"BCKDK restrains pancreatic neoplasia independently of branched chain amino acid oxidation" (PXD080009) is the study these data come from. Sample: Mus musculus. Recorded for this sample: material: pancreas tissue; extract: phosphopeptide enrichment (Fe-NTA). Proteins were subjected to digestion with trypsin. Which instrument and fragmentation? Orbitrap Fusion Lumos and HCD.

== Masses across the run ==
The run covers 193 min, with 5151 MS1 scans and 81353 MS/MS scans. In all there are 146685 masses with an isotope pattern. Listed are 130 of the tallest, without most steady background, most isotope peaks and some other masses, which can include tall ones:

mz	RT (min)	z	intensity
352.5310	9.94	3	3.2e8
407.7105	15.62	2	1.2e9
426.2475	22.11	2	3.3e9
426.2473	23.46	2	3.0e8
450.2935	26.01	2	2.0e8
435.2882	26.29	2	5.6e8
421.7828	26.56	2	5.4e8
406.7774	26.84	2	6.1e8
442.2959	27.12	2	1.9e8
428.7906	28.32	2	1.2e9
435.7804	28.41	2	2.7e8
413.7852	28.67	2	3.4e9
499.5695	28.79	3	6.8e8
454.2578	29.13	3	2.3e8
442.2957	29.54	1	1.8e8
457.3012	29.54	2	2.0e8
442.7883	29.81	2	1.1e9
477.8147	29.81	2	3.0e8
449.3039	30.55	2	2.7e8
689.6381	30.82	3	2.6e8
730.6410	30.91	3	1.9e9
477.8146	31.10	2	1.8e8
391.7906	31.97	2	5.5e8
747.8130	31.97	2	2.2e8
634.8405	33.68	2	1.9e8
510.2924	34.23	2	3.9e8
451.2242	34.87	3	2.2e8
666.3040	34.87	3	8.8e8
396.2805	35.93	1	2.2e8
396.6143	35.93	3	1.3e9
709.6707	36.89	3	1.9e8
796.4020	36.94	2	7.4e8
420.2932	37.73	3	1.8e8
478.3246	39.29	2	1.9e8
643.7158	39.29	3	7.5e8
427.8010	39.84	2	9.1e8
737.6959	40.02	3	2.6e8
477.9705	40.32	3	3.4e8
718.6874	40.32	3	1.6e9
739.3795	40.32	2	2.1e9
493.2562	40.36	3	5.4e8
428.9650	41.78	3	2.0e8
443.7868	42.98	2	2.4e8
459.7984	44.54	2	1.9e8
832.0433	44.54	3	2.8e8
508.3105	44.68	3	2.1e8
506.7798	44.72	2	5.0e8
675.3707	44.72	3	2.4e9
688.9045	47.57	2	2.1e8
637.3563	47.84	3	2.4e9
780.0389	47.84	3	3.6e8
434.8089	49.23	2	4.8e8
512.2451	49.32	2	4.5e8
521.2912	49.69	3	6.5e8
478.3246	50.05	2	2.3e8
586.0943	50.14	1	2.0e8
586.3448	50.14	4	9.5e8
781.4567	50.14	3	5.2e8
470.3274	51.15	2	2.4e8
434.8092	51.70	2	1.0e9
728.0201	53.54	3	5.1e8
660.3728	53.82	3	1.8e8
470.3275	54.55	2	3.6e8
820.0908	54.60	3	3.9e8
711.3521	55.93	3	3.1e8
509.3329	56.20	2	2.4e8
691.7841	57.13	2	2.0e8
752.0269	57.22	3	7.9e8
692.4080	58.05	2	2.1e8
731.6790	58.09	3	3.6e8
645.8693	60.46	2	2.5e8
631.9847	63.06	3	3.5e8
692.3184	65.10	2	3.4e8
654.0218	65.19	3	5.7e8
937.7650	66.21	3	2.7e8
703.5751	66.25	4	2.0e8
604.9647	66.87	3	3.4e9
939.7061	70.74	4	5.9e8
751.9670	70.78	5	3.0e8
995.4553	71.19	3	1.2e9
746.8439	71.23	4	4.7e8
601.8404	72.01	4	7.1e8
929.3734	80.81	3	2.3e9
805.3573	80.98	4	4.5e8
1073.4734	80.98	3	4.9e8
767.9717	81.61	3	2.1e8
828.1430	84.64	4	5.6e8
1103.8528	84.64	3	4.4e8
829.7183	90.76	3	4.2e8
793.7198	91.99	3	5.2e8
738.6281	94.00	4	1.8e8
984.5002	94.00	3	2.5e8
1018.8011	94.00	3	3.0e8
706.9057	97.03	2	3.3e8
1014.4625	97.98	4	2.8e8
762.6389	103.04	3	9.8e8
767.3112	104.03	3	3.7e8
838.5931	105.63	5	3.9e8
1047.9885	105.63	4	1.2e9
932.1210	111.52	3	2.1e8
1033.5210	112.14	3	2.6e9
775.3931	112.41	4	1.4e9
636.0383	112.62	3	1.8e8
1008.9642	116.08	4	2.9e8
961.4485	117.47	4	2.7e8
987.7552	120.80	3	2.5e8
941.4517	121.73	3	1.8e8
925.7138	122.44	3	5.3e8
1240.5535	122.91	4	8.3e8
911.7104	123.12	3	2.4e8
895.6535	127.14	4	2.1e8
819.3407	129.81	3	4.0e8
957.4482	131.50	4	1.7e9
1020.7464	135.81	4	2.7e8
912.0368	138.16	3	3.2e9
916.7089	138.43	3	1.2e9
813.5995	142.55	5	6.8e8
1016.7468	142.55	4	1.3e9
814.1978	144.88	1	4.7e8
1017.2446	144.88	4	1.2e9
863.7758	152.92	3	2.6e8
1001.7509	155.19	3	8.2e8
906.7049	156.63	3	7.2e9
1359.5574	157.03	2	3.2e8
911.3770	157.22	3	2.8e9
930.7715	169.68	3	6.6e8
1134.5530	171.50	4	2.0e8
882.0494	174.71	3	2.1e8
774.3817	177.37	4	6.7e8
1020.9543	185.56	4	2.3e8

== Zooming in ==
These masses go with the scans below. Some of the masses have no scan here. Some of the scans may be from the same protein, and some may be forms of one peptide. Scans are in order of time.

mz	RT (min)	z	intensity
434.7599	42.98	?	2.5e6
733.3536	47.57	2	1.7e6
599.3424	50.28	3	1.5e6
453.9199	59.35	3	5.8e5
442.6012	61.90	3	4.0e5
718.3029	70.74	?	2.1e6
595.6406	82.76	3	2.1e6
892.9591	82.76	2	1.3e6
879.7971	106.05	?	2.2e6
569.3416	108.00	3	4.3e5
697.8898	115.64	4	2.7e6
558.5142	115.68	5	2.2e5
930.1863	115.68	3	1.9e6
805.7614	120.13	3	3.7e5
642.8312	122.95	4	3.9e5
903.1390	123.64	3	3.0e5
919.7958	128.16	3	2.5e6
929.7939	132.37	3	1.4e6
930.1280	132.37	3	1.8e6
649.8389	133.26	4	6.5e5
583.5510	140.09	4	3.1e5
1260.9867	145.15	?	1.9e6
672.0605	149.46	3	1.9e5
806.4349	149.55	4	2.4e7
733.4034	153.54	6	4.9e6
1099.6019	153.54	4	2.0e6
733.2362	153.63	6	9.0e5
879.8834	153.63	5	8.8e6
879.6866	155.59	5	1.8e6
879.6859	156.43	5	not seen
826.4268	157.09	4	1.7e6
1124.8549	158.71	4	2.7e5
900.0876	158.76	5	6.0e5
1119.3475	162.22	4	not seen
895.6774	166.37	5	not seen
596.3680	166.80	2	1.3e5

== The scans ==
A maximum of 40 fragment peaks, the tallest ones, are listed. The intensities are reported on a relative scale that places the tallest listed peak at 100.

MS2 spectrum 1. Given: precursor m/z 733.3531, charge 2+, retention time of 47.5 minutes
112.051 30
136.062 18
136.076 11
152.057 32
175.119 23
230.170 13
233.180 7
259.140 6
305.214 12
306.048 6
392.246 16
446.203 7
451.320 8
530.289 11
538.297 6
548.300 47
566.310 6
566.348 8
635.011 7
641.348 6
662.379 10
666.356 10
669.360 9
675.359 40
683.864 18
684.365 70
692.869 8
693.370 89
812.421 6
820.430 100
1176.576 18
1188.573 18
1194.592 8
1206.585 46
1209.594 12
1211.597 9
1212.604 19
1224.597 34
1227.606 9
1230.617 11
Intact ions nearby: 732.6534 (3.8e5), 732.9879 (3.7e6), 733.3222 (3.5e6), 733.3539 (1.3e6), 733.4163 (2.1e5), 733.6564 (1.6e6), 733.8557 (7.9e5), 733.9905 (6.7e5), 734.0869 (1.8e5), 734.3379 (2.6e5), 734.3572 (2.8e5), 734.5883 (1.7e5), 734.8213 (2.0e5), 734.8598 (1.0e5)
Labelled peaks: y1 +R = 175.12, y4 +YVT = 538.30, y6 +GA = 666.36, y8 +PG = 820.43, b1 +[+304.2071]-S = 392.25, y2-NH3 = 259.14, b3-H3PO4 = 548.30, p-H3PO4++ = 684.37, PGGAY internal = 446.20, immonium Y = 136.08, intact tag = 305.21
Leading candidate: [+304.2071]-SSS[+79.9663]PGGAYVTR
How sure: 90%
Other possibilities: [+304.2071]-SS[+79.9663]SPGGAYVTR 10%
The doubt is over which residue is modified.

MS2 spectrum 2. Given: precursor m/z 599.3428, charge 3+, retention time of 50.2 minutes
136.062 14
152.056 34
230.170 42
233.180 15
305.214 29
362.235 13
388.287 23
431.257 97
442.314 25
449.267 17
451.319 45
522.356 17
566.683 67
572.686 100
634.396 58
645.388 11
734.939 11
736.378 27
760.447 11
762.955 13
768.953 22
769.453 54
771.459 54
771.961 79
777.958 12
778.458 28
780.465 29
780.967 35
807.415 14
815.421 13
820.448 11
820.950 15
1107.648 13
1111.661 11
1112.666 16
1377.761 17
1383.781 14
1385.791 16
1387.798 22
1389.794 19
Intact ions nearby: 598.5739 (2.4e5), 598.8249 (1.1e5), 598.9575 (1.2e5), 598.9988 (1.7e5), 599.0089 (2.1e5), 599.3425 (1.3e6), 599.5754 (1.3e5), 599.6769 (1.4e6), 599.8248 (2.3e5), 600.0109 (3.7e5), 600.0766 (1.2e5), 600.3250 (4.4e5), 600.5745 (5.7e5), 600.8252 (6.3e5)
Labelled peaks: y1 +K[+304.2071] = 451.32, y2++ +K[+304.2071] = 442.31, y6++ = 634.40, b1 +[+304.2071]-G = 362.24, b2-H3PO4 = 431.26, b6-H3PO4 = 815.42, p-H3PO4+++ = 566.68, intact tag = 305.21
Leading candidate: [+304.2071]-GS[+79.9663]PTADK[+304.2071]K[+304.2071]
How sure: 90%
Other possibilities: [+304.2071]-GSPT[+79.9663]ADK[+304.2071]K[+304.2071] 5%
The doubt is over which residue is modified.

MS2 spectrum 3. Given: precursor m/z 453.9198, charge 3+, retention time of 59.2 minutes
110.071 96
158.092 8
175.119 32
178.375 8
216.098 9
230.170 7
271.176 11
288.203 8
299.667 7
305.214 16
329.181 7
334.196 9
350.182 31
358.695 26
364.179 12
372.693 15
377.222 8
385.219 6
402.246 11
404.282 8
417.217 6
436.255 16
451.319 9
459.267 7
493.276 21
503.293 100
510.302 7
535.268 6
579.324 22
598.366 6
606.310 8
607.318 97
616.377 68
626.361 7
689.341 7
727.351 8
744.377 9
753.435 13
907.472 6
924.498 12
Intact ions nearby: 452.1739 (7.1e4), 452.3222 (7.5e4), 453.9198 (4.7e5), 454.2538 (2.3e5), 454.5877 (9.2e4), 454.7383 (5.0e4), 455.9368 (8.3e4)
Labelled peaks: y1 +R = 175.12, y2 +L = 288.20, y3 +N = 402.25, y4 +T = 503.29, y5 +L = 616.38, y6 +H = 753.44, y6++ = 377.22, y8 +GN = 924.50, b1 +[+304.2071]-M = 436.26, b2 +G = 493.28, b3 +N = 607.32, b4 +H = 744.38, b4++ = 372.69, y1-NH3 = 158.09, y2-NH3 = 271.18, y3-NH3 = 385.22, y5-H2O = 598.37, y8-NH3 = 907.47, b4-NH3 = 727.35, b4-NH3++ = 364.18, a3 = 579.32, TN internal = 216.10, LTN internal = 329.18, immonium H = 110.07, intact tag = 305.21
Leading candidate: [+304.2071]-MGNHLTNLR
How sure: 99%

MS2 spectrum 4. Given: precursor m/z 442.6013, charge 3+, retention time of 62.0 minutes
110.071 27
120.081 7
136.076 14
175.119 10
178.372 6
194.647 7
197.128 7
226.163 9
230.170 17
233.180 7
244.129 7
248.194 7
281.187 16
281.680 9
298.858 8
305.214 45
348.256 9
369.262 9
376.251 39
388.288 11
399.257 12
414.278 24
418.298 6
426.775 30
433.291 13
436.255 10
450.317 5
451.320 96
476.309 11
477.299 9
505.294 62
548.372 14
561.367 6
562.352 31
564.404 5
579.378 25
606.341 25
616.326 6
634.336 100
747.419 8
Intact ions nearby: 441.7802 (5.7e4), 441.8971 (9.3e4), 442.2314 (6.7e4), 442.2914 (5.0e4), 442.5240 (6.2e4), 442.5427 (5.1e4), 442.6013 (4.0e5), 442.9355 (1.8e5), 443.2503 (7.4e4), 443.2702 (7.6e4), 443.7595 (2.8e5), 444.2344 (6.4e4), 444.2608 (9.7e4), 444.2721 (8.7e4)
Labelled peaks: y1 +K[+304.2071] = 451.32, y1++ = 226.16, y3 +GA = 579.38, b2 +[+304.2071]-EA = 505.29, b3 +E = 634.34, b4 +L = 747.42, y3-H2O = 561.37, y3-NH3 = 562.35, y3-NH3++ = 281.68, b3-H2O = 616.33, a2 = 477.30, a3 = 606.34, intact tag = 305.21
Leading candidate: [+304.2071]-EAELGAK[+304.2071]
How sure: 80%
Other possibilities: another sequence or form 20%

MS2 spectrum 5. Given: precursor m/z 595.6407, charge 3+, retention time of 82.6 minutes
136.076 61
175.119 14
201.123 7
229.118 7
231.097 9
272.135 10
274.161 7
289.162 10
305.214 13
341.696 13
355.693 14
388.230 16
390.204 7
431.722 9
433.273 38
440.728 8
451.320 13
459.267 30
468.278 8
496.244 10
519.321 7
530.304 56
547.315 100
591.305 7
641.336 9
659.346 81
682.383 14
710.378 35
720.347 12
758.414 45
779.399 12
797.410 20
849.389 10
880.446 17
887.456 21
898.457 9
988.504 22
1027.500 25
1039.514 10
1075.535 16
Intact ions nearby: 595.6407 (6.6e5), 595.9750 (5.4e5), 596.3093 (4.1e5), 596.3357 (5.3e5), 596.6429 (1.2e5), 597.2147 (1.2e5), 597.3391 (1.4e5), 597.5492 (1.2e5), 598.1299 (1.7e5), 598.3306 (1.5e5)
Labelled peaks: y1 +R = 175.12, y2 +N = 289.16, y3 +V = 388.23, y4 +A = 459.27, y5 +A = 530.30, y6 +E = 659.35, y7 +V = 758.41, y8 +E = 887.46, y9 +T = 988.50, y10 +S = 1075.54, b1 +[+304.2071]-Q = 433.27, b2 +N = 547.32, b3 +Y = 710.38, b4 +S = 797.41, b5 +T = 898.46, b6 +E = 1027.50, y2-NH3 = 272.14, y6-H2O = 641.34, b4-H2O = 779.40, b5-H2O = 880.45, a2 = 519.32, a3 = 682.38, EV-CO internal = 201.12, EV internal = 229.12, TE internal = 231.10, immonium Y = 136.08, intact tag = 305.21
Leading candidate: [+304.2071]-QNYSTEVEAAVNR
How sure: 99%

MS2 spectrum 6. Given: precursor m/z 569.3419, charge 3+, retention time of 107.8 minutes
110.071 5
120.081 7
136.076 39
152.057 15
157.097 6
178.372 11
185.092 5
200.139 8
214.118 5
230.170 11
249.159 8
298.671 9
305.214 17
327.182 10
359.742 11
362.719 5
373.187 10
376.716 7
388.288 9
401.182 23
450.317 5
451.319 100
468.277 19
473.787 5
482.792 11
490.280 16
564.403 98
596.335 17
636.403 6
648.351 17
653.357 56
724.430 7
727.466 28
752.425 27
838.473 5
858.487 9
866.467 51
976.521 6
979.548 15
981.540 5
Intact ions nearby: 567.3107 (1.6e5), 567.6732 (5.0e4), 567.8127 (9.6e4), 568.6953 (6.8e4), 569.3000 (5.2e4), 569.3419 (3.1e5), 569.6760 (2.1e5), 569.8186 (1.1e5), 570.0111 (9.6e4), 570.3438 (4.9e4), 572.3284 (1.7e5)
Labelled peaks: y1 +K[+304.2071] = 451.32, y2 +I = 564.40, y3 +Y = 727.47, b1 +[+304.2071]-Y = 468.28, b2 +Q = 596.34, b3 +G = 653.36, b4 +V = 752.43, b5 +N = 866.47, b6 +L = 979.55, a4 = 724.43, a5 = 838.47, GV internal = 157.10, VN internal = 214.12, immonium Y = 136.08, intact tag = 305.21
Leading candidate: [+304.2071]-YQGVNLYIK[+304.2071]
How sure: 99%

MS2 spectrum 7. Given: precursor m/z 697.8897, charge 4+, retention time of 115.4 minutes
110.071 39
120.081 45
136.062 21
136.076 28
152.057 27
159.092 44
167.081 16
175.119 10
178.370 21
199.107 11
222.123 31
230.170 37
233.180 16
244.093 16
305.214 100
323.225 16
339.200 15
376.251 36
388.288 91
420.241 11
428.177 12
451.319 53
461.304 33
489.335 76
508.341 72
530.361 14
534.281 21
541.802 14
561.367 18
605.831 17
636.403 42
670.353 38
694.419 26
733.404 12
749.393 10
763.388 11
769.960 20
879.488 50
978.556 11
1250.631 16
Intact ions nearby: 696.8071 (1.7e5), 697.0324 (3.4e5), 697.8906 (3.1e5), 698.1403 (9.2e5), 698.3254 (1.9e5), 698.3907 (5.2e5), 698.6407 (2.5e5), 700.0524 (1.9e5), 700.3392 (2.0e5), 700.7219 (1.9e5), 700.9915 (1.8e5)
Labelled peaks: y1 +K[+304.2071] = 451.32, y2 +G = 508.34, y3 +W = 694.42, y8 = 1250.63, b1 +[+304.2071]-A = 376.25, b2 +L = 489.34, b3 +F = 636.40, b5 +QD = 879.49, b6 +V = 978.56, b8++ +QK[+304.2071] = 769.96, y3-NH3++ = 339.20, QD internal = 244.09, PSQD internal = 428.18, K[+304.2071]P internal = 530.36, QK[+304.2071] internal = 561.37, immonium F = 120.08, immonium W = 159.09, intact tag = 305.21
Leading candidate: [+304.2071]-ALFQDVQK[+304.2071]PSQDEWGK[+304.2071]
How sure: 99%

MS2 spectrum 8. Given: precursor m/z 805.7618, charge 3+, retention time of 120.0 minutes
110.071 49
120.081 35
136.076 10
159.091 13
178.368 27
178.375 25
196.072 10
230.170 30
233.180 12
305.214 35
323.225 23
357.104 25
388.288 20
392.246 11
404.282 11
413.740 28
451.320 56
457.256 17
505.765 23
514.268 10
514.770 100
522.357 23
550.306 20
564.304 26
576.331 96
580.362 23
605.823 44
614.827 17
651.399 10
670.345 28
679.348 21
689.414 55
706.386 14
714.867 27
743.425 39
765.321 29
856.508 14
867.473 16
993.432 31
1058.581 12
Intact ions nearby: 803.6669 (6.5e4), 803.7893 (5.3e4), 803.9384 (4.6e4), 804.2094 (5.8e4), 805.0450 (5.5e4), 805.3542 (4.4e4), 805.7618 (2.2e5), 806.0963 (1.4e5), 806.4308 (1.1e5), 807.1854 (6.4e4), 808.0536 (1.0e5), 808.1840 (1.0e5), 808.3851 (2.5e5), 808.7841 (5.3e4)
Labelled peaks: y1 +K[+304.2071] = 451.32, y2 +E = 580.36, y3 +Y = 743.43, y4 +L = 856.51, y6 +AM = 1058.58, b1 +[+304.2071]-V = 404.28, b3 +GD = 576.33, b4 +L = 689.41, b5++ +H = 413.74, b6++ +S = 457.26, b7++ +D = 514.77, b8++ +V = 564.30, b9++ +T = 614.83, b10++ +E = 679.35, b11++ +A = 714.87, b7-H2O++ = 505.77, b9-H2O++ = 605.82, b10-H2O++ = 670.35, immonium H = 110.07, immonium Y = 136.08, intact tag = 305.21
Leading candidate: [+304.2071]-VGDLHSDVTEAMLYEK[+304.2071]
How sure: 99%

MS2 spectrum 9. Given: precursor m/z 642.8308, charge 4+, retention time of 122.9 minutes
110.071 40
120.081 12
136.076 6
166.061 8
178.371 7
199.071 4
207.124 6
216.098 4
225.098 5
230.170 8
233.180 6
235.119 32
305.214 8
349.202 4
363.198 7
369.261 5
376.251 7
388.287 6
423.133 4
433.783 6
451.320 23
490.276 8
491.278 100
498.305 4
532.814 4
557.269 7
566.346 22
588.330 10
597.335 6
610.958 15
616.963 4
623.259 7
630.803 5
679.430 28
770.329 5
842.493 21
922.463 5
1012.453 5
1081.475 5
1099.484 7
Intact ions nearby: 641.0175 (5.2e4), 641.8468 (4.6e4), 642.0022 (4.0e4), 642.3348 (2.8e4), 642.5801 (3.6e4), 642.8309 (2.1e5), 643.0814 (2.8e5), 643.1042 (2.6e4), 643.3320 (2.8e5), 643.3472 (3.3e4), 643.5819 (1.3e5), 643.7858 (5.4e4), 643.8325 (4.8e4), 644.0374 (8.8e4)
Labelled peaks: y1 +K[+304.2071] = 451.32, y2 +D = 566.35, y3 +L = 679.43, y4 +Y = 842.49, y5++ +H = 490.28, y12++ = 922.46, b1 +[+304.2071]-A = 376.25, b2 +D = 491.28, b3 +P = 588.33, b4++ +H = 363.20, b7++ +LC[+57.0215]D = 557.27, b8++ +F = 630.80, PH-CO internal = 207.12, SH internal = 225.10, PH internal = 235.12, C[+57.0215]DF internal = 423.13, PHLC[+57.0215]D internal = 623.26, PHLC[+57.0215]DF internal = 770.33, immonium H = 110.07, immonium F = 120.08, immonium Y = 136.08, intact tag = 305.21
Leading candidate: [+304.2071]-ADPHLC[+57.0215]DFLESHYLDK[+304.2071]
How sure: 99%

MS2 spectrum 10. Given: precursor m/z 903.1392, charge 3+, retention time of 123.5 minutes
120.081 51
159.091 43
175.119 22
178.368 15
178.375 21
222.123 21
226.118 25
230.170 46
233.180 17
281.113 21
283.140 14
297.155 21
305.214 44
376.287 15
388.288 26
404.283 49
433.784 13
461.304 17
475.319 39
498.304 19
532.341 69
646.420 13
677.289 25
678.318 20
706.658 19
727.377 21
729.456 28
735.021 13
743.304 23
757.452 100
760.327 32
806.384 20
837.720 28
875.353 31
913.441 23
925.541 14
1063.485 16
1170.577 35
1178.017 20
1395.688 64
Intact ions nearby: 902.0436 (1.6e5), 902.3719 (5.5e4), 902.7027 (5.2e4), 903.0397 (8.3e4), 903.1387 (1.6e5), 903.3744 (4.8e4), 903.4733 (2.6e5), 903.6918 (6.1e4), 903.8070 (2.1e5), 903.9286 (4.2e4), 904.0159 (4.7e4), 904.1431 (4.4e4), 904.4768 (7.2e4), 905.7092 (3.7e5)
Labelled peaks: y1 +R = 175.12, y3++ +FE = 226.12, y5 +YL = 727.38, y7 +GE = 913.44, y10 +GSL = 1170.58, y12 +PQ = 1395.69, b1 +[+304.2071]-V = 404.28, b2 +A = 475.32, b3 +G = 532.34, b5 +PQ = 757.45, b7 +PA = 925.54, a1 = 376.29, a5 = 729.46, GPQ internal = 283.14, QPA internal = 297.16, immonium F = 120.08, intact tag = 305.21
Leading candidate: [+304.2071]-VAGPQPAQTGTPQGSLGEYLFER
How sure: 99%

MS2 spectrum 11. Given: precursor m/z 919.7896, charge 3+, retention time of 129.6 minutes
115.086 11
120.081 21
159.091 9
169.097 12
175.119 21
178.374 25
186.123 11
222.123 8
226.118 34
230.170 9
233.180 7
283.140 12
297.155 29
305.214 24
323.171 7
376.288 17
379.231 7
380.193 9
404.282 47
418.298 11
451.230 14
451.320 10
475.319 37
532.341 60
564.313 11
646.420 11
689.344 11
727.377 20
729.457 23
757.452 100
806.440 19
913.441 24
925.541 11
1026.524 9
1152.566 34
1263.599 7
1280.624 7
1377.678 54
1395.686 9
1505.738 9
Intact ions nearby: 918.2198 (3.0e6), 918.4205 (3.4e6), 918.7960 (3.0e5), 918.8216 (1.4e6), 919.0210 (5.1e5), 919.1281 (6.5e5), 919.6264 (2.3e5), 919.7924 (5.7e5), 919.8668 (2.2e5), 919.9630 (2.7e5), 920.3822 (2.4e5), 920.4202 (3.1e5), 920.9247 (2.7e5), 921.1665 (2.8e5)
Labelled peaks: y1 +R = 175.12, y3 +FE = 451.23, y3++ = 226.12, y4 +L = 564.31, y5 +Y = 727.38, y7 +GE = 913.44, y8 +L = 1026.52, b1 +[+304.2071]-V = 404.28, b2 +A = 475.32, b3 +G = 532.34, b5 +PQ = 757.45, b7 +PA = 925.54, y10-H3PO4 = 1152.57, y11-H3PO4 = 1280.62, y12-H3PO4 = 1377.68, y12-H3PO4++ = 689.34, y14-H3PO4 = 1505.74, a1 = 376.29, a5 = 729.46, PA internal = 169.10, GPQ internal = 283.14, QPA internal = 297.16, PQP internal = 323.17, GPQP internal = 380.19, immonium F = 120.08, intact tag = 305.21
Leading candidate: [+304.2071]-VAGPQPAQTGAPQGS[+79.9663]LGEYLFER
How sure: 99%

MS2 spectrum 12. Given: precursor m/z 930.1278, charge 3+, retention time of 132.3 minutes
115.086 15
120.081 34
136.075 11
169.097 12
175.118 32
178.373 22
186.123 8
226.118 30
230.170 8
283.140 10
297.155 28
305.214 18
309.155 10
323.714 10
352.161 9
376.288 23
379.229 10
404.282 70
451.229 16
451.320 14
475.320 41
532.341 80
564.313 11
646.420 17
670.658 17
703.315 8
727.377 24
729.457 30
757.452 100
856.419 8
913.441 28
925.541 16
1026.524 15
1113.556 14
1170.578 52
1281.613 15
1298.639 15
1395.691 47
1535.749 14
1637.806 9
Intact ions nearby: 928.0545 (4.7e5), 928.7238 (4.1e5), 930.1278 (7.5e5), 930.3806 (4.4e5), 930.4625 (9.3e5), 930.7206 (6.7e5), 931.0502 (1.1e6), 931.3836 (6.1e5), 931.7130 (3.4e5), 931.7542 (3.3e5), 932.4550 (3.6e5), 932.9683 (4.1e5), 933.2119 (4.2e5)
Labelled peaks: y1 +R = 175.12, y3 +FE = 451.23, y3++ = 226.12, y4 +L = 564.31, y5 +Y = 727.38, y6 +E = 856.42, y7 +G = 913.44, y8 +L = 1026.52, y9 +S = 1113.56, y10 +G = 1170.58, y11 +Q = 1298.64, y12 +P = 1395.69, b1 +[+304.2071]-V = 404.28, b2 +A = 475.32, b3 +G = 532.34, b5 +PQ = 757.45, b7 +PA = 925.54, y11-NH3 = 1281.61, y14-H3PO4 = 1535.75, a1 = 376.29, a5 = 729.46, PA internal = 169.10, GPQ internal = 283.14, QPA internal = 297.16, immonium F = 120.08, immonium Y = 136.08, intact tag = 305.21
Leading candidate: [+304.2071]-VAGPQPAQTGT[+79.9663]PQGSLGEYLFER via the M+1 peak
How sure: 80%
Other possibilities: [+304.2071]-VAGPQPAQT[+79.9663]GTPQGSLGEYLFER via the M+1 peak 15%
The doubt is over which residue is modified.

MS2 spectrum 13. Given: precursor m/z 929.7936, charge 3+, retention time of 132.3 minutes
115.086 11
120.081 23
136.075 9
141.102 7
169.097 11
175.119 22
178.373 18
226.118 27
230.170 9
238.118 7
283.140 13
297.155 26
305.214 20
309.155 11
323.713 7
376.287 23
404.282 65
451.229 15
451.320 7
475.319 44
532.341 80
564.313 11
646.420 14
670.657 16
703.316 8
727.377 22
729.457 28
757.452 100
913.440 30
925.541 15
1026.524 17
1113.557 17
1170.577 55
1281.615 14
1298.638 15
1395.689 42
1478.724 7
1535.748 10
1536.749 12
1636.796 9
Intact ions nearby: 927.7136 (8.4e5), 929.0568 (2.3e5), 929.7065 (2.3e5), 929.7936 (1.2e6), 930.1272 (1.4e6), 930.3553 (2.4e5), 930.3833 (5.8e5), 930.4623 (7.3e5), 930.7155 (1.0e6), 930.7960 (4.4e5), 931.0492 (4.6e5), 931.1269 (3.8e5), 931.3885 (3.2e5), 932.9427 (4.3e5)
Compared with scan 10, this peptide measures about 79.96 Da heavier. The peaks in common include scan 10's b5, b7, y1, y3++, y5, y7, y10 and y12.
Labelled peaks: y1 +R = 175.12, y3 +FE = 451.23, y3++ = 226.12, y4 +L = 564.31, y5 +Y = 727.38, y7 +GE = 913.44, y8 +L = 1026.52, y9 +S = 1113.56, y10 +G = 1170.58, y11 +Q = 1298.64, y12 +P = 1395.69, b1 +[+304.2071]-V = 404.28, b2 +A = 475.32, b3 +G = 532.34, b5 +PQ = 757.45, b7 +PA = 925.54, y11-NH3 = 1281.62, y13-H3PO4 = 1478.72, y14-H3PO4 = 1535.75, y15-H3PO4 = 1636.80, a1 = 376.29, a5 = 729.46, PA-CO internal = 141.10, PA internal = 169.10, GPQ internal = 283.14, QPA internal = 297.16, immonium F = 120.08, immonium Y = 136.08, intact tag = 305.21, y14-H3PO4 M+1 = 1536.75
Leading candidate: [+304.2071]-VAGPQPAQTGT[+79.9663]PQGSLGEYLFER
How sure: 90%
Other possibilities: [+304.2071]-VAGPQPAQT[+79.9663]GTPQGSLGEYLFER 5%
The doubt is over which residue is modified.

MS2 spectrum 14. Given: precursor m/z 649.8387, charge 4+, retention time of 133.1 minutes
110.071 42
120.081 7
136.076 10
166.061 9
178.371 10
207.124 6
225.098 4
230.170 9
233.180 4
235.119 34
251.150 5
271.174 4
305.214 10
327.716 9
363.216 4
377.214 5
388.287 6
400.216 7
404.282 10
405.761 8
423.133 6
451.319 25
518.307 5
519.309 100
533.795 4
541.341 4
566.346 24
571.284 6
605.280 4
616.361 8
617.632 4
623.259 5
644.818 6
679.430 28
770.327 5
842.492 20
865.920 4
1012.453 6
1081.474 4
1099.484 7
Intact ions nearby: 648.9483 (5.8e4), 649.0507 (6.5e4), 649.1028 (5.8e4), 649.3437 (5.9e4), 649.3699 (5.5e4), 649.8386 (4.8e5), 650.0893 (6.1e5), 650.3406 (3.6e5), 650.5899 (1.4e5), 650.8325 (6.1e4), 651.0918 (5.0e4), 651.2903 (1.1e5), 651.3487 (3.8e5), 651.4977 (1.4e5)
Labelled peaks: y1 +K[+304.2071] = 451.32, y2 +D = 566.35, y3 +L = 679.43, y4 +Y = 842.49, y6++ +SH = 533.80, y11++ = 865.92, b1 +[+304.2071]-V = 404.28, b2 +D = 519.31, b3 +P = 616.36, b4++ +H = 377.21, b7++ +LC[+57.0215]D = 571.28, b8++ +F = 644.82, PH-CO internal = 207.12, SH internal = 225.10, PH internal = 235.12, HL internal = 251.15, C[+57.0215]DF internal = 423.13, PHLC[+57.0215]D internal = 623.26, PHLC[+57.0215]DF internal = 770.33, immonium H = 110.07, immonium F = 120.08, immonium Y = 136.08, intact tag = 305.21
Leading candidate: [+304.2071]-VDPHLC[+57.0215]DFLESHYLDK[+304.2071]
How sure: 99%

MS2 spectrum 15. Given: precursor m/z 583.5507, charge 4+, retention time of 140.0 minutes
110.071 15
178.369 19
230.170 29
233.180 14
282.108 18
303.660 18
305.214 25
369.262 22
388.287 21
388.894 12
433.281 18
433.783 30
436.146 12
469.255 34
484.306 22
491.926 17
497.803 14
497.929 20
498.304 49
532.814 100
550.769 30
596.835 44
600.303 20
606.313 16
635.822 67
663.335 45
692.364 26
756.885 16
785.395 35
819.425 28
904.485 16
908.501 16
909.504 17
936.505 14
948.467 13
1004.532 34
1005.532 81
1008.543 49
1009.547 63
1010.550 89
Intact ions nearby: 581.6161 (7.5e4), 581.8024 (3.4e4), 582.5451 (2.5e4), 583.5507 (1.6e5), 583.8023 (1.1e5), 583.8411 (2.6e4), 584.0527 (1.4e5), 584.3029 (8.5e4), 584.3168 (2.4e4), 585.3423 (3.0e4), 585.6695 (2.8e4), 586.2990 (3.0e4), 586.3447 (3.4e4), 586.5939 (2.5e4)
Labelled peaks: y3 +FFR = 469.26, y4 +H = 606.31, y4++ = 303.66, y5 +G = 663.34, y7 +GV = 819.43, y8 +E = 948.47, b6++ = 550.77, b7++ +V = 600.30, b8++ +A = 635.82, b9++ +L = 692.36, b10++ +E = 756.89, b11++ +G = 785.40, immonium H = 110.07, intact tag = 305.21
Leading candidate: [+304.2071]-FFDRDDVALEGVGHFFR
How sure: 99%

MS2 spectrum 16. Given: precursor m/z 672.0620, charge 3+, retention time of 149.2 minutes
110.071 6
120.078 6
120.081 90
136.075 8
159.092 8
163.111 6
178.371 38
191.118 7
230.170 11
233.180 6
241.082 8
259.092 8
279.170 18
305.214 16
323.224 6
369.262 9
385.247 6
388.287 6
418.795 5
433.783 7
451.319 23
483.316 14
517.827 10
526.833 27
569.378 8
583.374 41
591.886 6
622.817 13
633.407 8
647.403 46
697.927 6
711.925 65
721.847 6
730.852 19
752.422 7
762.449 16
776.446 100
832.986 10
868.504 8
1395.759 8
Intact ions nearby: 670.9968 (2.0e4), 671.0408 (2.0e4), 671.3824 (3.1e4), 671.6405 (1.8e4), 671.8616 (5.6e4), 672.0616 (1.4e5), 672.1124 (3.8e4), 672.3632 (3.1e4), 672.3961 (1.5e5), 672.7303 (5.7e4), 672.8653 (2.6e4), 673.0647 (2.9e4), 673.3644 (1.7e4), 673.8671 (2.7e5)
Labelled peaks: y2 +FL = 279.17, b1++ +[+304.2071]-K[+304.2071] = 369.26, b2++ +V = 418.80, b3++ +E = 483.32, b4++ +S = 526.83, b5++ +L = 583.37, b6++ +Q = 647.40, b7++ +E = 711.93, b8++ +E = 776.45, b9++ +I = 832.99, b10++ +A = 868.50, b4-H2O++ = 517.83, EE-H2O internal = 241.08, EE internal = 259.09, immonium F = 120.08, intact tag = 305.21
Leading candidate: [+304.2071]-K[+304.2071]VESLQEEIAFL
How sure: 99%

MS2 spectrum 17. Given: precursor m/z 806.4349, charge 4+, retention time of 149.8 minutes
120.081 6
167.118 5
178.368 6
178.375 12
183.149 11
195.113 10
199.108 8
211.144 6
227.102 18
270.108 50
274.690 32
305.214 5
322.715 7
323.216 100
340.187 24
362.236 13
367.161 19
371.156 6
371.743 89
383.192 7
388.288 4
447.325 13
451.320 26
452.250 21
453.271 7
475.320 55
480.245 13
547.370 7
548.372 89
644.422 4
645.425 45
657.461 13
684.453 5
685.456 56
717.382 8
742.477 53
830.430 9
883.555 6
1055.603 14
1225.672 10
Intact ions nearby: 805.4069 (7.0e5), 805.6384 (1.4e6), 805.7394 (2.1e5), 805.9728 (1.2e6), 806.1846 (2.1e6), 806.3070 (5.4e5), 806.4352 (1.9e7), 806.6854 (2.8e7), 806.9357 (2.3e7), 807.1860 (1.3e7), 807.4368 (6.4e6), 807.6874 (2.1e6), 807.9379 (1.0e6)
Labelled peaks: y1 +K[+304.2071] = 451.32, y2 +P = 548.37, y2++ = 274.69, y3 +P = 645.43, y3++ = 323.22, y4 +P = 742.48, y4++ = 371.74, b1 +[+304.2071]-G = 362.24, b2 +I = 475.32, b4 +PL = 685.46, b6 +PT = 883.56, b8 +GD = 1055.60, b10-H3PO4 = 1225.67, a2 = 447.33, a4 = 657.46, PP-CO internal = 167.12, IP-CO internal = 183.15, PP internal = 195.11, PT internal = 199.11, IP internal = 211.14, PE internal = 227.10, PGD internal = 270.11, PEL internal = 340.19, PGDP internal = 367.16, PTGD internal = 371.16, LPGD internal = 383.19, PELL internal = 453.27, PGDPL internal = 480.25, intact tag = 305.21
Leading candidate: [+304.2071]-GIPLPTGDTS[+79.9663]PEPELLPGDPLPPPK[+304.2071]
How sure: 80%
Other possibilities: [+304.2071]-GIPLPTGDT[+79.9663]SPEPELLPGDPLPPPK[+304.2071] 10%
The doubt is over which residue is modified.

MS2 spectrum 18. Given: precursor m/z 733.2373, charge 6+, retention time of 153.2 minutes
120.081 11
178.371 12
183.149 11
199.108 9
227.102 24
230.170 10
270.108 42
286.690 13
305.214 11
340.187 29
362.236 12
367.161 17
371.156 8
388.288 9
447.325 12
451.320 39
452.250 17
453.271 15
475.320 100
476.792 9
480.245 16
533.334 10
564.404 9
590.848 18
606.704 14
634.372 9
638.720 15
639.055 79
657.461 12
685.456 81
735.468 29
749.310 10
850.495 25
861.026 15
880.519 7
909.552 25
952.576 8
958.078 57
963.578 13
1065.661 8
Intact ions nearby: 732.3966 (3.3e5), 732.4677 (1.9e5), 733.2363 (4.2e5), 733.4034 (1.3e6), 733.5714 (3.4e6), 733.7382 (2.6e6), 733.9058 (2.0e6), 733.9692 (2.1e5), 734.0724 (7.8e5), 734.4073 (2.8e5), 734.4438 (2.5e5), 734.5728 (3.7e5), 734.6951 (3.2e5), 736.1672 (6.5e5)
Labelled peaks: y1 +K[+304.2071] = 451.32, y2 +I = 564.40, y4 +GN = 735.47, y12+++ = 638.72, b1 +[+304.2071]-G = 362.24, b2 +I = 475.32, b4 +PL = 685.46, a2 = 447.33, a4 = 657.46, PGD internal = 270.11, PEL internal = 340.19, PGDP internal = 367.16, PTGD internal = 371.16, PELL internal = 453.27, PGDPL internal = 480.25, PPPK[+304.2071]EV internal = 952.58, intact tag = 305.21
Leading candidate: [+304.2071]-GIPLPTGDTS[+79.9663]PEPELLPGDPLPPPK[+304.2071]EVINGNIK[+304.2071]
How sure: 40%
Other possibilities: [+304.2071]-GIPLPT[+79.9663]GDTSPEPELLPGDPLPPPK[+304.2071]EVINGNIK[+304.2071] 10%; [+304.2071]-GIPLPTGDT[+79.9663]SPEPELLPGDPLPPPK[+304.2071]EVINGNIK[+304.2071] 5%; another sequence or form 45%
The doubt is over which residue is modified.

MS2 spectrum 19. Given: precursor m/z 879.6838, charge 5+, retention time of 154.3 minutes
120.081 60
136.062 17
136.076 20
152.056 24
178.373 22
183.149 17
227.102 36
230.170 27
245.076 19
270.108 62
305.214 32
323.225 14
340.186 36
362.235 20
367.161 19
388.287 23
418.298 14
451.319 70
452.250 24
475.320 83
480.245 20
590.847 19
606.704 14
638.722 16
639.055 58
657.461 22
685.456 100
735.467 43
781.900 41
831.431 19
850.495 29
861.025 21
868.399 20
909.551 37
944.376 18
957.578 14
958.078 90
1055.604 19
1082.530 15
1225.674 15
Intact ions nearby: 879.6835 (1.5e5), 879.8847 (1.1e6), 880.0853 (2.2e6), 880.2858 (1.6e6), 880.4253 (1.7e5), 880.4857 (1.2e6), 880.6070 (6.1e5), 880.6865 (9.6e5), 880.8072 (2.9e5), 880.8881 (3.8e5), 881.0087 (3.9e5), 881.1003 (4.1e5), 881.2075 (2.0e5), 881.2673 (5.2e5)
Labelled peaks: y1 +K[+304.2071] = 451.32, y4 +GNI = 735.47, y12++ = 957.58, y12+++ = 638.72, b1 +[+304.2071]-G = 362.24, b2 +I = 475.32, b4 +PL = 685.46, b8 = 1055.60, b10-H3PO4 = 1225.67, a4 = 657.46, PGD internal = 270.11, PEL internal = 340.19, PGDP internal = 367.16, PGDPL internal = 480.25, intact tag = 305.21
Leading candidate: [+304.2071]-GIPLPTGDTS[+79.9663]PEPELLPGDPLPPPK[+304.2071]EVINGNIK[+304.2071]
How sure: 75%
Other possibilities: [+304.2071]-GIPLPTGDT[+79.9663]SPEPELLPGDPLPPPK[+304.2071]EVINGNIK[+304.2071] 10%
The doubt is over which residue is modified.

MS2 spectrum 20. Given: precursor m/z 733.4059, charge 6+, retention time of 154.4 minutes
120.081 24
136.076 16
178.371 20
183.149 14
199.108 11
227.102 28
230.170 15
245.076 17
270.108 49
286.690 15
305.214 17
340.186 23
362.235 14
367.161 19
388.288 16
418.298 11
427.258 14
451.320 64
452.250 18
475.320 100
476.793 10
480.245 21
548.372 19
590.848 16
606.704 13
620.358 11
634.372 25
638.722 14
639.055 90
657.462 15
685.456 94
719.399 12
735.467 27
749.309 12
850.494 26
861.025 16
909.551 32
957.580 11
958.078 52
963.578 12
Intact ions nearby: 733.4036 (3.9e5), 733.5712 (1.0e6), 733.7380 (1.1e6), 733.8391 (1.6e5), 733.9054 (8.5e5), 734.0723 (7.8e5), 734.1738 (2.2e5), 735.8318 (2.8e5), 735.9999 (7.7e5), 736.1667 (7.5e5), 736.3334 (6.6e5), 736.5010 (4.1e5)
Labelled peaks: y1 +K[+304.2071] = 451.32, y4 +GNI = 735.47, y5 +N[+0.9840] = 850.49, y6 +I = 963.58, y10++ = 861.03, y11++ +P = 909.55, y11+++ = 606.70, y12++ +P = 958.08, y12+++ = 639.06, b1 +[+304.2071]-G = 362.24, b2 +I = 475.32, b4 +PL = 685.46, a4 = 657.46, PT internal = 199.11, PE internal = 227.10, PGD internal = 270.11, PEL internal = 340.19, PGDP internal = 367.16, PGDPL internal = 480.25, intact tag = 305.21
Leading candidate: [+304.2071]-GIPLPTGDT[+79.9663]SPEPELLPGDPLPPPK[+304.2071]EVIN[+0.9840]GNIK[+304.2071]
How sure: 90%

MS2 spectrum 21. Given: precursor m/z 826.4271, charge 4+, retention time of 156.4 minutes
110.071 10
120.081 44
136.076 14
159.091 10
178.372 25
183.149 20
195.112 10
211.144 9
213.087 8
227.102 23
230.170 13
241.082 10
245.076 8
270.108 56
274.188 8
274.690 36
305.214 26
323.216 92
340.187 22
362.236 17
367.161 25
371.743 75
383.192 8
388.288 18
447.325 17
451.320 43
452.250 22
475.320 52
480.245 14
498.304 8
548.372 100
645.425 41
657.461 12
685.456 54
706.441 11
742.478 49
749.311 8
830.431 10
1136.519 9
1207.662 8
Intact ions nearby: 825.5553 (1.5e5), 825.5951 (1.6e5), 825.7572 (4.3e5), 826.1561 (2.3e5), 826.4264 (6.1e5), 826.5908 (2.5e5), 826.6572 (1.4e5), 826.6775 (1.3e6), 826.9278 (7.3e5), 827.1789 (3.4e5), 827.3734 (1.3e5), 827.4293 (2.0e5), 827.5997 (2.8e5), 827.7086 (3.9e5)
Against scan 20, this peptide measures about 1092.71 Da lighter. Shared peaks include scan 20's b1, b2, b4 and y1.
Labelled peaks: y1 +K[+304.2071] = 451.32, y2 +P = 548.37, y2++ = 274.69, y3 +P = 645.43, y3++ = 323.22, y4 +P = 742.48, y4++ = 371.74, b1 +[+304.2071]-G = 362.24, b2 +I = 475.32, b4 +PL = 685.46, a2 = 447.33, a4 = 657.46, IP-CO internal = 183.15, PP internal = 195.11, IP internal = 211.14, DP internal = 213.09, PE internal = 227.10, PGD internal = 270.11, PEL internal = 340.19, PGDP internal = 367.16, LPGD internal = 383.19, PGDPL internal = 480.25, intact tag = 305.21
Leading candidate: [+304.2071]-GIPLPT[+79.9663]GDTS[+79.9663]PEPELLPGDPLPPPK[+304.2071]
How sure: 50%
Other possibilities: [+304.2071]-GIPLPTGDT[+79.9663]S[+79.9663]PEPELLPGDPLPPPK[+304.2071] 30%; [+304.2071]-GIPLPT[+79.9663]GDT[+79.9663]SPEPELLPGDPLPPPK[+304.2071] 5%
The doubt is over which residue is modified.

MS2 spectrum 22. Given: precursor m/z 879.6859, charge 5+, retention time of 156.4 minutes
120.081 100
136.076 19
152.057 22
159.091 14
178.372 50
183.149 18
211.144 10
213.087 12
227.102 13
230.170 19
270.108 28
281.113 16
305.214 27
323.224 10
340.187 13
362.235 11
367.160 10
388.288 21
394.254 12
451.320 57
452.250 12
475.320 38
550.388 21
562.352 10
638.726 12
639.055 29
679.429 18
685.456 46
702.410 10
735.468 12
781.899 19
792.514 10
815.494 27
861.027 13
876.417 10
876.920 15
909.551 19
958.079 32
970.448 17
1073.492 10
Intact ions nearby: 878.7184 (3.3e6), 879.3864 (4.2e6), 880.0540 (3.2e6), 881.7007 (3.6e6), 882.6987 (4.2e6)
Labelled peaks: y1 +K[+304.2071] = 451.32, y4 +GNI = 735.47, y12+++ = 638.73, b1 +[+304.2071]-G = 362.24, b2 +I = 475.32, b4 +PL = 685.46, PGD internal = 270.11, PEL internal = 340.19, PGDP internal = 367.16, intact tag = 305.21
Leading candidate: [+304.2071]-GIPLPTGDTS[+79.9663]PEPELLPGDPLPPPK[+304.2071]EVINGNIK[+304.2071]
How sure: 40%
Other possibilities: [+304.2071]-GIPLPT[+79.9663]GDTSPEPELLPGDPLPPPK[+304.2071]EVINGNIK[+304.2071] 10%; [+304.2071]-GIPLPTGDT[+79.9663]SPEPELLPGDPLPPPK[+304.2071]EVINGNIK[+304.2071] 5%; another sequence or form 45%
The doubt is over which residue is modified.

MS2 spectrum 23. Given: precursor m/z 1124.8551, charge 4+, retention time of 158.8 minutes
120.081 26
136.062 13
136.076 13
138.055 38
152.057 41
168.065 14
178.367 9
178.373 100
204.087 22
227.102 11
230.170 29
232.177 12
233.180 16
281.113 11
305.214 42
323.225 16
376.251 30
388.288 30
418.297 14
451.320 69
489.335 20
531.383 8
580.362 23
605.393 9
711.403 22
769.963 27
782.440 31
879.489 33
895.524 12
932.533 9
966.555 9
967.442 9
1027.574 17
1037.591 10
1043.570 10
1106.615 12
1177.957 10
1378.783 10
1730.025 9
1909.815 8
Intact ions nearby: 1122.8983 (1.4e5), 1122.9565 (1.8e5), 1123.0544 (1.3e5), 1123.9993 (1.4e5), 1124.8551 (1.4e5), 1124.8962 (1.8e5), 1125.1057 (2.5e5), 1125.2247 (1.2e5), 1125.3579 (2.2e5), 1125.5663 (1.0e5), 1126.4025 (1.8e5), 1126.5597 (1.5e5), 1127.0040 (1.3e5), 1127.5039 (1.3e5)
Compared with scan 7, this peptide measures about 1707.86 Da heavier. The peaks in common include scan 7's b1, b2, b5, b8++ and y1.
Labelled peaks: y1 +K[+304.2071] = 451.32, y2 +E = 580.36, y3 +M = 711.40, y4 +A = 782.44, y5 +L = 895.52, y6 +A = 966.56, y7 +A = 1037.59, b1 +[+304.2071]-A = 376.25, b2 +L = 489.34, b5 +FQD = 879.49, b7 +VQ = 1106.62, b8++ +K[+304.2071] = 769.96, b19+++ = 1043.57, immonium F = 120.08, intact tag = 305.21
Leading candidate: [+304.2071]-ALFQDVQK[+304.2071]PSQDEWGK[+304.2071]TQEAMEAALAMEK[+304.2071]
How sure: 90%

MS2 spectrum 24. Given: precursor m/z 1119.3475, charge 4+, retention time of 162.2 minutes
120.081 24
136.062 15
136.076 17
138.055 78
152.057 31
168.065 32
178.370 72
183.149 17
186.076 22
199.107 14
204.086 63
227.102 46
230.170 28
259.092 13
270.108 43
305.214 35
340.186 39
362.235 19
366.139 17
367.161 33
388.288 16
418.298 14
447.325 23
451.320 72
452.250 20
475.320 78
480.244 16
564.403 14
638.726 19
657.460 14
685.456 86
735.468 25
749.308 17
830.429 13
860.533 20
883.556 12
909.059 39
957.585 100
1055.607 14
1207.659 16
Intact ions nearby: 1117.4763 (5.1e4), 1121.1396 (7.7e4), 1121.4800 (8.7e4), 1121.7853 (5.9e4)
Compared with scan 20, the neutral mass is about 78.97 Da heavier. The peaks in common include scan 20's b1, b2, b4, y1 and y4.
Labelled peaks: y1 +K[+304.2071] = 451.32, y2 +I = 564.40, y4 +GN = 735.47, y10++ = 860.53, y11++ +P = 909.06, y12++ +P = 957.59, y12+++ = 638.73, b1 +[+304.2071]-G = 362.24, b2 +I = 475.32, b4 +PL = 685.46, b6 +PT = 883.56, b8 +GD = 1055.61, a2 = 447.33, a4 = 657.46, PT internal = 199.11, PE internal = 227.10, PGD internal = 270.11, PEL internal = 340.19, PGDP internal = 367.16, PGDPL internal = 480.24, intact tag = 305.21
Leading candidate: [+304.2071]-GIPLPTGDT[+79.9663]S[+79.9663]PEPELLPGDPLPPPK[+304.2071]EVINGNIK[+304.2071]
How sure: 90%

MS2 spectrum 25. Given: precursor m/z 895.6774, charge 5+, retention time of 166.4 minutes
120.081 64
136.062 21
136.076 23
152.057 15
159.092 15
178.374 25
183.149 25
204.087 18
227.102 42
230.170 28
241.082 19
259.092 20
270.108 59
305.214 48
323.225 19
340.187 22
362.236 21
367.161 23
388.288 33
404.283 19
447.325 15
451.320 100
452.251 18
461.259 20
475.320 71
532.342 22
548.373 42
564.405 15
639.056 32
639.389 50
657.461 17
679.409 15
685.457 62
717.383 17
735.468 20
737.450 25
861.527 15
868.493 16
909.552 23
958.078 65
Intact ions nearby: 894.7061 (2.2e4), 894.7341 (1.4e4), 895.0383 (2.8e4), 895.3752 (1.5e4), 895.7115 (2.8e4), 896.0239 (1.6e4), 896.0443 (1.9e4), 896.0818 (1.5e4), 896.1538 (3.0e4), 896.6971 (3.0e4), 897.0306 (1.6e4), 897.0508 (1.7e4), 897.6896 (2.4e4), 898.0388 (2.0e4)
Labelled peaks: y1 +K[+304.2071] = 451.32, y2 +I = 564.41, y4 +GN = 735.47, b1 +[+304.2071]-G = 362.24, b2 +I = 475.32, b4 +PL = 685.46, a2 = 447.33, a4 = 657.46, PGD internal = 270.11, PEL internal = 340.19, PGDP internal = 367.16, intact tag = 305.21
Leading candidate: [+304.2071]-GIPLPT[+79.9663]GDTS[+79.9663]PEPELLPGDPLPPPK[+304.2071]EVINGNIK[+304.2071]
How sure: 35%
Other possibilities: [+304.2071]-GIPLPTGDT[+79.9663]S[+79.9663]PEPELLPGDPLPPPK[+304.2071]EVINGNIK[+304.2071] 20%; another sequence or form 45%
The doubt is over which residue is modified.

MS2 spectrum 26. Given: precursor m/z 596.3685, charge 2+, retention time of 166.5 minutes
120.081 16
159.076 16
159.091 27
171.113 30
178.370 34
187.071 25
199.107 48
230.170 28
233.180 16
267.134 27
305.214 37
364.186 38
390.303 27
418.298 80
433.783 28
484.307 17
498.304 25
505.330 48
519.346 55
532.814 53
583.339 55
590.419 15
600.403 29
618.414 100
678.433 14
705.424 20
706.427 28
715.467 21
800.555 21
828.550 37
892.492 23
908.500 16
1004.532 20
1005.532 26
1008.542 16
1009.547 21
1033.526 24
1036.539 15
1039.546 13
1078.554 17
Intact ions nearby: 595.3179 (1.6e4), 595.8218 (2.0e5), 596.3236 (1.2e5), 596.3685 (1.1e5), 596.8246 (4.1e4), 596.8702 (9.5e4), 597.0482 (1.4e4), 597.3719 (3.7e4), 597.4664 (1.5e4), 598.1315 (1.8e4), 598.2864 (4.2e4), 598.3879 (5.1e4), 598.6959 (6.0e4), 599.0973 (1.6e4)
Labelled peaks: y2 +TF = 267.13, y3 +P = 364.19, b1 +[+304.2071]-I = 418.30, b2 +S = 505.33, b3 +L = 618.41, b4 +P = 715.47, b5 +L = 828.55, b3-H2O = 600.40, a1 = 390.30, a3 = 590.42, a5 = 800.56, immonium F = 120.08, intact tag = 305.21
Leading candidate: [+304.2071]-ISLPLPTF
How sure: 99%

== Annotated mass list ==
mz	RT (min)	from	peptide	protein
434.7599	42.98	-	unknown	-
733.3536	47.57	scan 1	[+304.2071]-SSS[+79.9663]PGGAYVTR (site uncertain)	Vim
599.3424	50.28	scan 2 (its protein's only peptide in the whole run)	[+304.2071]-GS[+79.9663]PTADK[+304.2071]K[+304.2071] (site uncertain)	Dpf3 (or a close relative) (rests on one peptide)
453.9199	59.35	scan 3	[+304.2071]-MGNHLTNLR	Ftl1
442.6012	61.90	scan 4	[+304.2071]-EAELGAK[+304.2071] (uncertain)	Pabpc4, if the peptide is right
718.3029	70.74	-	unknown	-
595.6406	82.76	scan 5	[+304.2071]-QNYSTEVEAAVNR	Ftl1
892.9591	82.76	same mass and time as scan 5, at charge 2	[+304.2071]-QNYSTEVEAAVNR	Ftl1
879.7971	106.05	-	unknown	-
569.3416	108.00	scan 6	[+304.2071]-YQGVNLYIK[+304.2071]	Pabpc4
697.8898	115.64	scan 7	[+304.2071]-ALFQDVQK[+304.2071]PSQDEWGK[+304.2071]	Ftl1
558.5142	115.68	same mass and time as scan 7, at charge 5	[+304.2071]-ALFQDVQK[+304.2071]PSQDEWGK[+304.2071]	Ftl1
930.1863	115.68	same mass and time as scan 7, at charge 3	[+304.2071]-ALFQDVQK[+304.2071]PSQDEWGK[+304.2071]	Ftl1
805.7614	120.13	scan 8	[+304.2071]-VGDLHSDVTEAMLYEK[+304.2071]	Pabpc4
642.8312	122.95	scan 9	[+304.2071]-ADPHLC[+57.0215]DFLESHYLDK[+304.2071]	a variant or close relative of Ftl1
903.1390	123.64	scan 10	[+304.2071]-VAGPQPAQTGTPQGSLGEYLFER	a variant or close relative of Ftl1
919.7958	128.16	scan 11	[+304.2071]-VAGPQPAQTGAPQGS[+79.9663]LGEYLFER	Ftl1
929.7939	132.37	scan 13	[+304.2071]-VAGPQPAQTGT[+79.9663]PQGSLGEYLFER (site uncertain)	a variant or close relative of Ftl1
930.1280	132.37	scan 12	[+304.2071]-VAGPQPAQTGT[+79.9663]PQGSLGEYLFER via the M+1 peak (site uncertain)	a variant or close relative of Ftl1
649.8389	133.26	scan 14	[+304.2071]-VDPHLC[+57.0215]DFLESHYLDK[+304.2071]	a variant or close relative of Ftl1
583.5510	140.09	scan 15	[+304.2071]-FFDRDDVALEGVGHFFR	Ftl1
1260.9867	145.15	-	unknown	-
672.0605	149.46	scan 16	[+304.2071]-K[+304.2071]VESLQEEIAFL	Vim
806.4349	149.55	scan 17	[+304.2071]-GIPLPTGDTS[+79.9663]PEPELLPGDPLPPPK[+304.2071] (site uncertain)	Eif3g
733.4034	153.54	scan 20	[+304.2071]-GIPLPTGDT[+79.9663]SPEPELLPGDPLPPPK[+304.2071]EVIN[+0.9840]GNIK[+304.2071]	Eif3g
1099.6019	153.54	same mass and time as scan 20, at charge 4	[+304.2071]-GIPLPTGDT[+79.9663]SPEPELLPGDPLPPPK[+304.2071]EVIN[+0.9840]GNIK[+304.2071]	Eif3g
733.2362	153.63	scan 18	[+304.2071]-GIPLPTGDTS[+79.9663]PEPELLPGDPLPPPK[+304.2071]EVINGNIK[+304.2071] (only a guess)	Eif3g, if the peptide is right
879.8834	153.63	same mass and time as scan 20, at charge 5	[+304.2071]-GIPLPTGDT[+79.9663]SPEPELLPGDPLPPPK[+304.2071]EVIN[+0.9840]GNIK[+304.2071]	Eif3g
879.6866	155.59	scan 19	[+304.2071]-GIPLPTGDTS[+79.9663]PEPELLPGDPLPPPK[+304.2071]EVINGNIK[+304.2071] (site uncertain)	Eif3g
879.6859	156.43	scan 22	[+304.2071]-GIPLPTGDTS[+79.9663]PEPELLPGDPLPPPK[+304.2071]EVINGNIK[+304.2071] (only a guess)	Eif3g, if the peptide is right
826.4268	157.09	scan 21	[+304.2071]-GIPLPT[+79.9663]GDTS[+79.9663]PEPELLPGDPLPPPK[+304.2071] (site uncertain)	Eif3g
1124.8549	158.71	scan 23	[+304.2071]-ALFQDVQK[+304.2071]PSQDEWGK[+304.2071]TQEAMEAALAMEK[+304.2071]	Ftl1
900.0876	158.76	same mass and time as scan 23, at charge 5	[+304.2071]-ALFQDVQK[+304.2071]PSQDEWGK[+304.2071]TQEAMEAALAMEK[+304.2071]	Ftl1
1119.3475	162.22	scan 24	[+304.2071]-GIPLPTGDT[+79.9663]S[+79.9663]PEPELLPGDPLPPPK[+304.2071]EVINGNIK[+304.2071]	Eif3g
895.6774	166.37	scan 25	[+304.2071]-GIPLPT[+79.9663]GDTS[+79.9663]PEPELLPGDPLPPPK[+304.2071]EVINGNIK[+304.2071] (only a guess)	Eif3g, if the peptide is right
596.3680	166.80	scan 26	[+304.2071]-ISLPLPTF	Vim

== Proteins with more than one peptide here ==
- Scans 1, 16 and 26: 3 peptides of Vimentin (Vim, P20152). These scans cover residues 54-64, 223-234 and 411-418 of its 466 residues.
- Scans 3, 5, 7, 9, 10, 11, 12, 13, 14, 15 and 23: 9 peptides of Ferritin light chain 1 (Ftl1, P29391) or of its close relatives.
- Scans 6 and 8: 2 peptides of Polyadenylate-binding protein (Pabpc4, Q6PHQ9). These scans cover residues 15-30 and 291-299 of its 660 residues. Scan 4 may belong here too.
- Scans 17, 19, 20, 21 and 24: 2 peptides of Eukaryotic translation initiation factor 3 subunit G (Eif3g, Q9Z1D1). These scans cover residues 33-65 of its 320 residues. Scans 18, 22 and 25 may belong here too.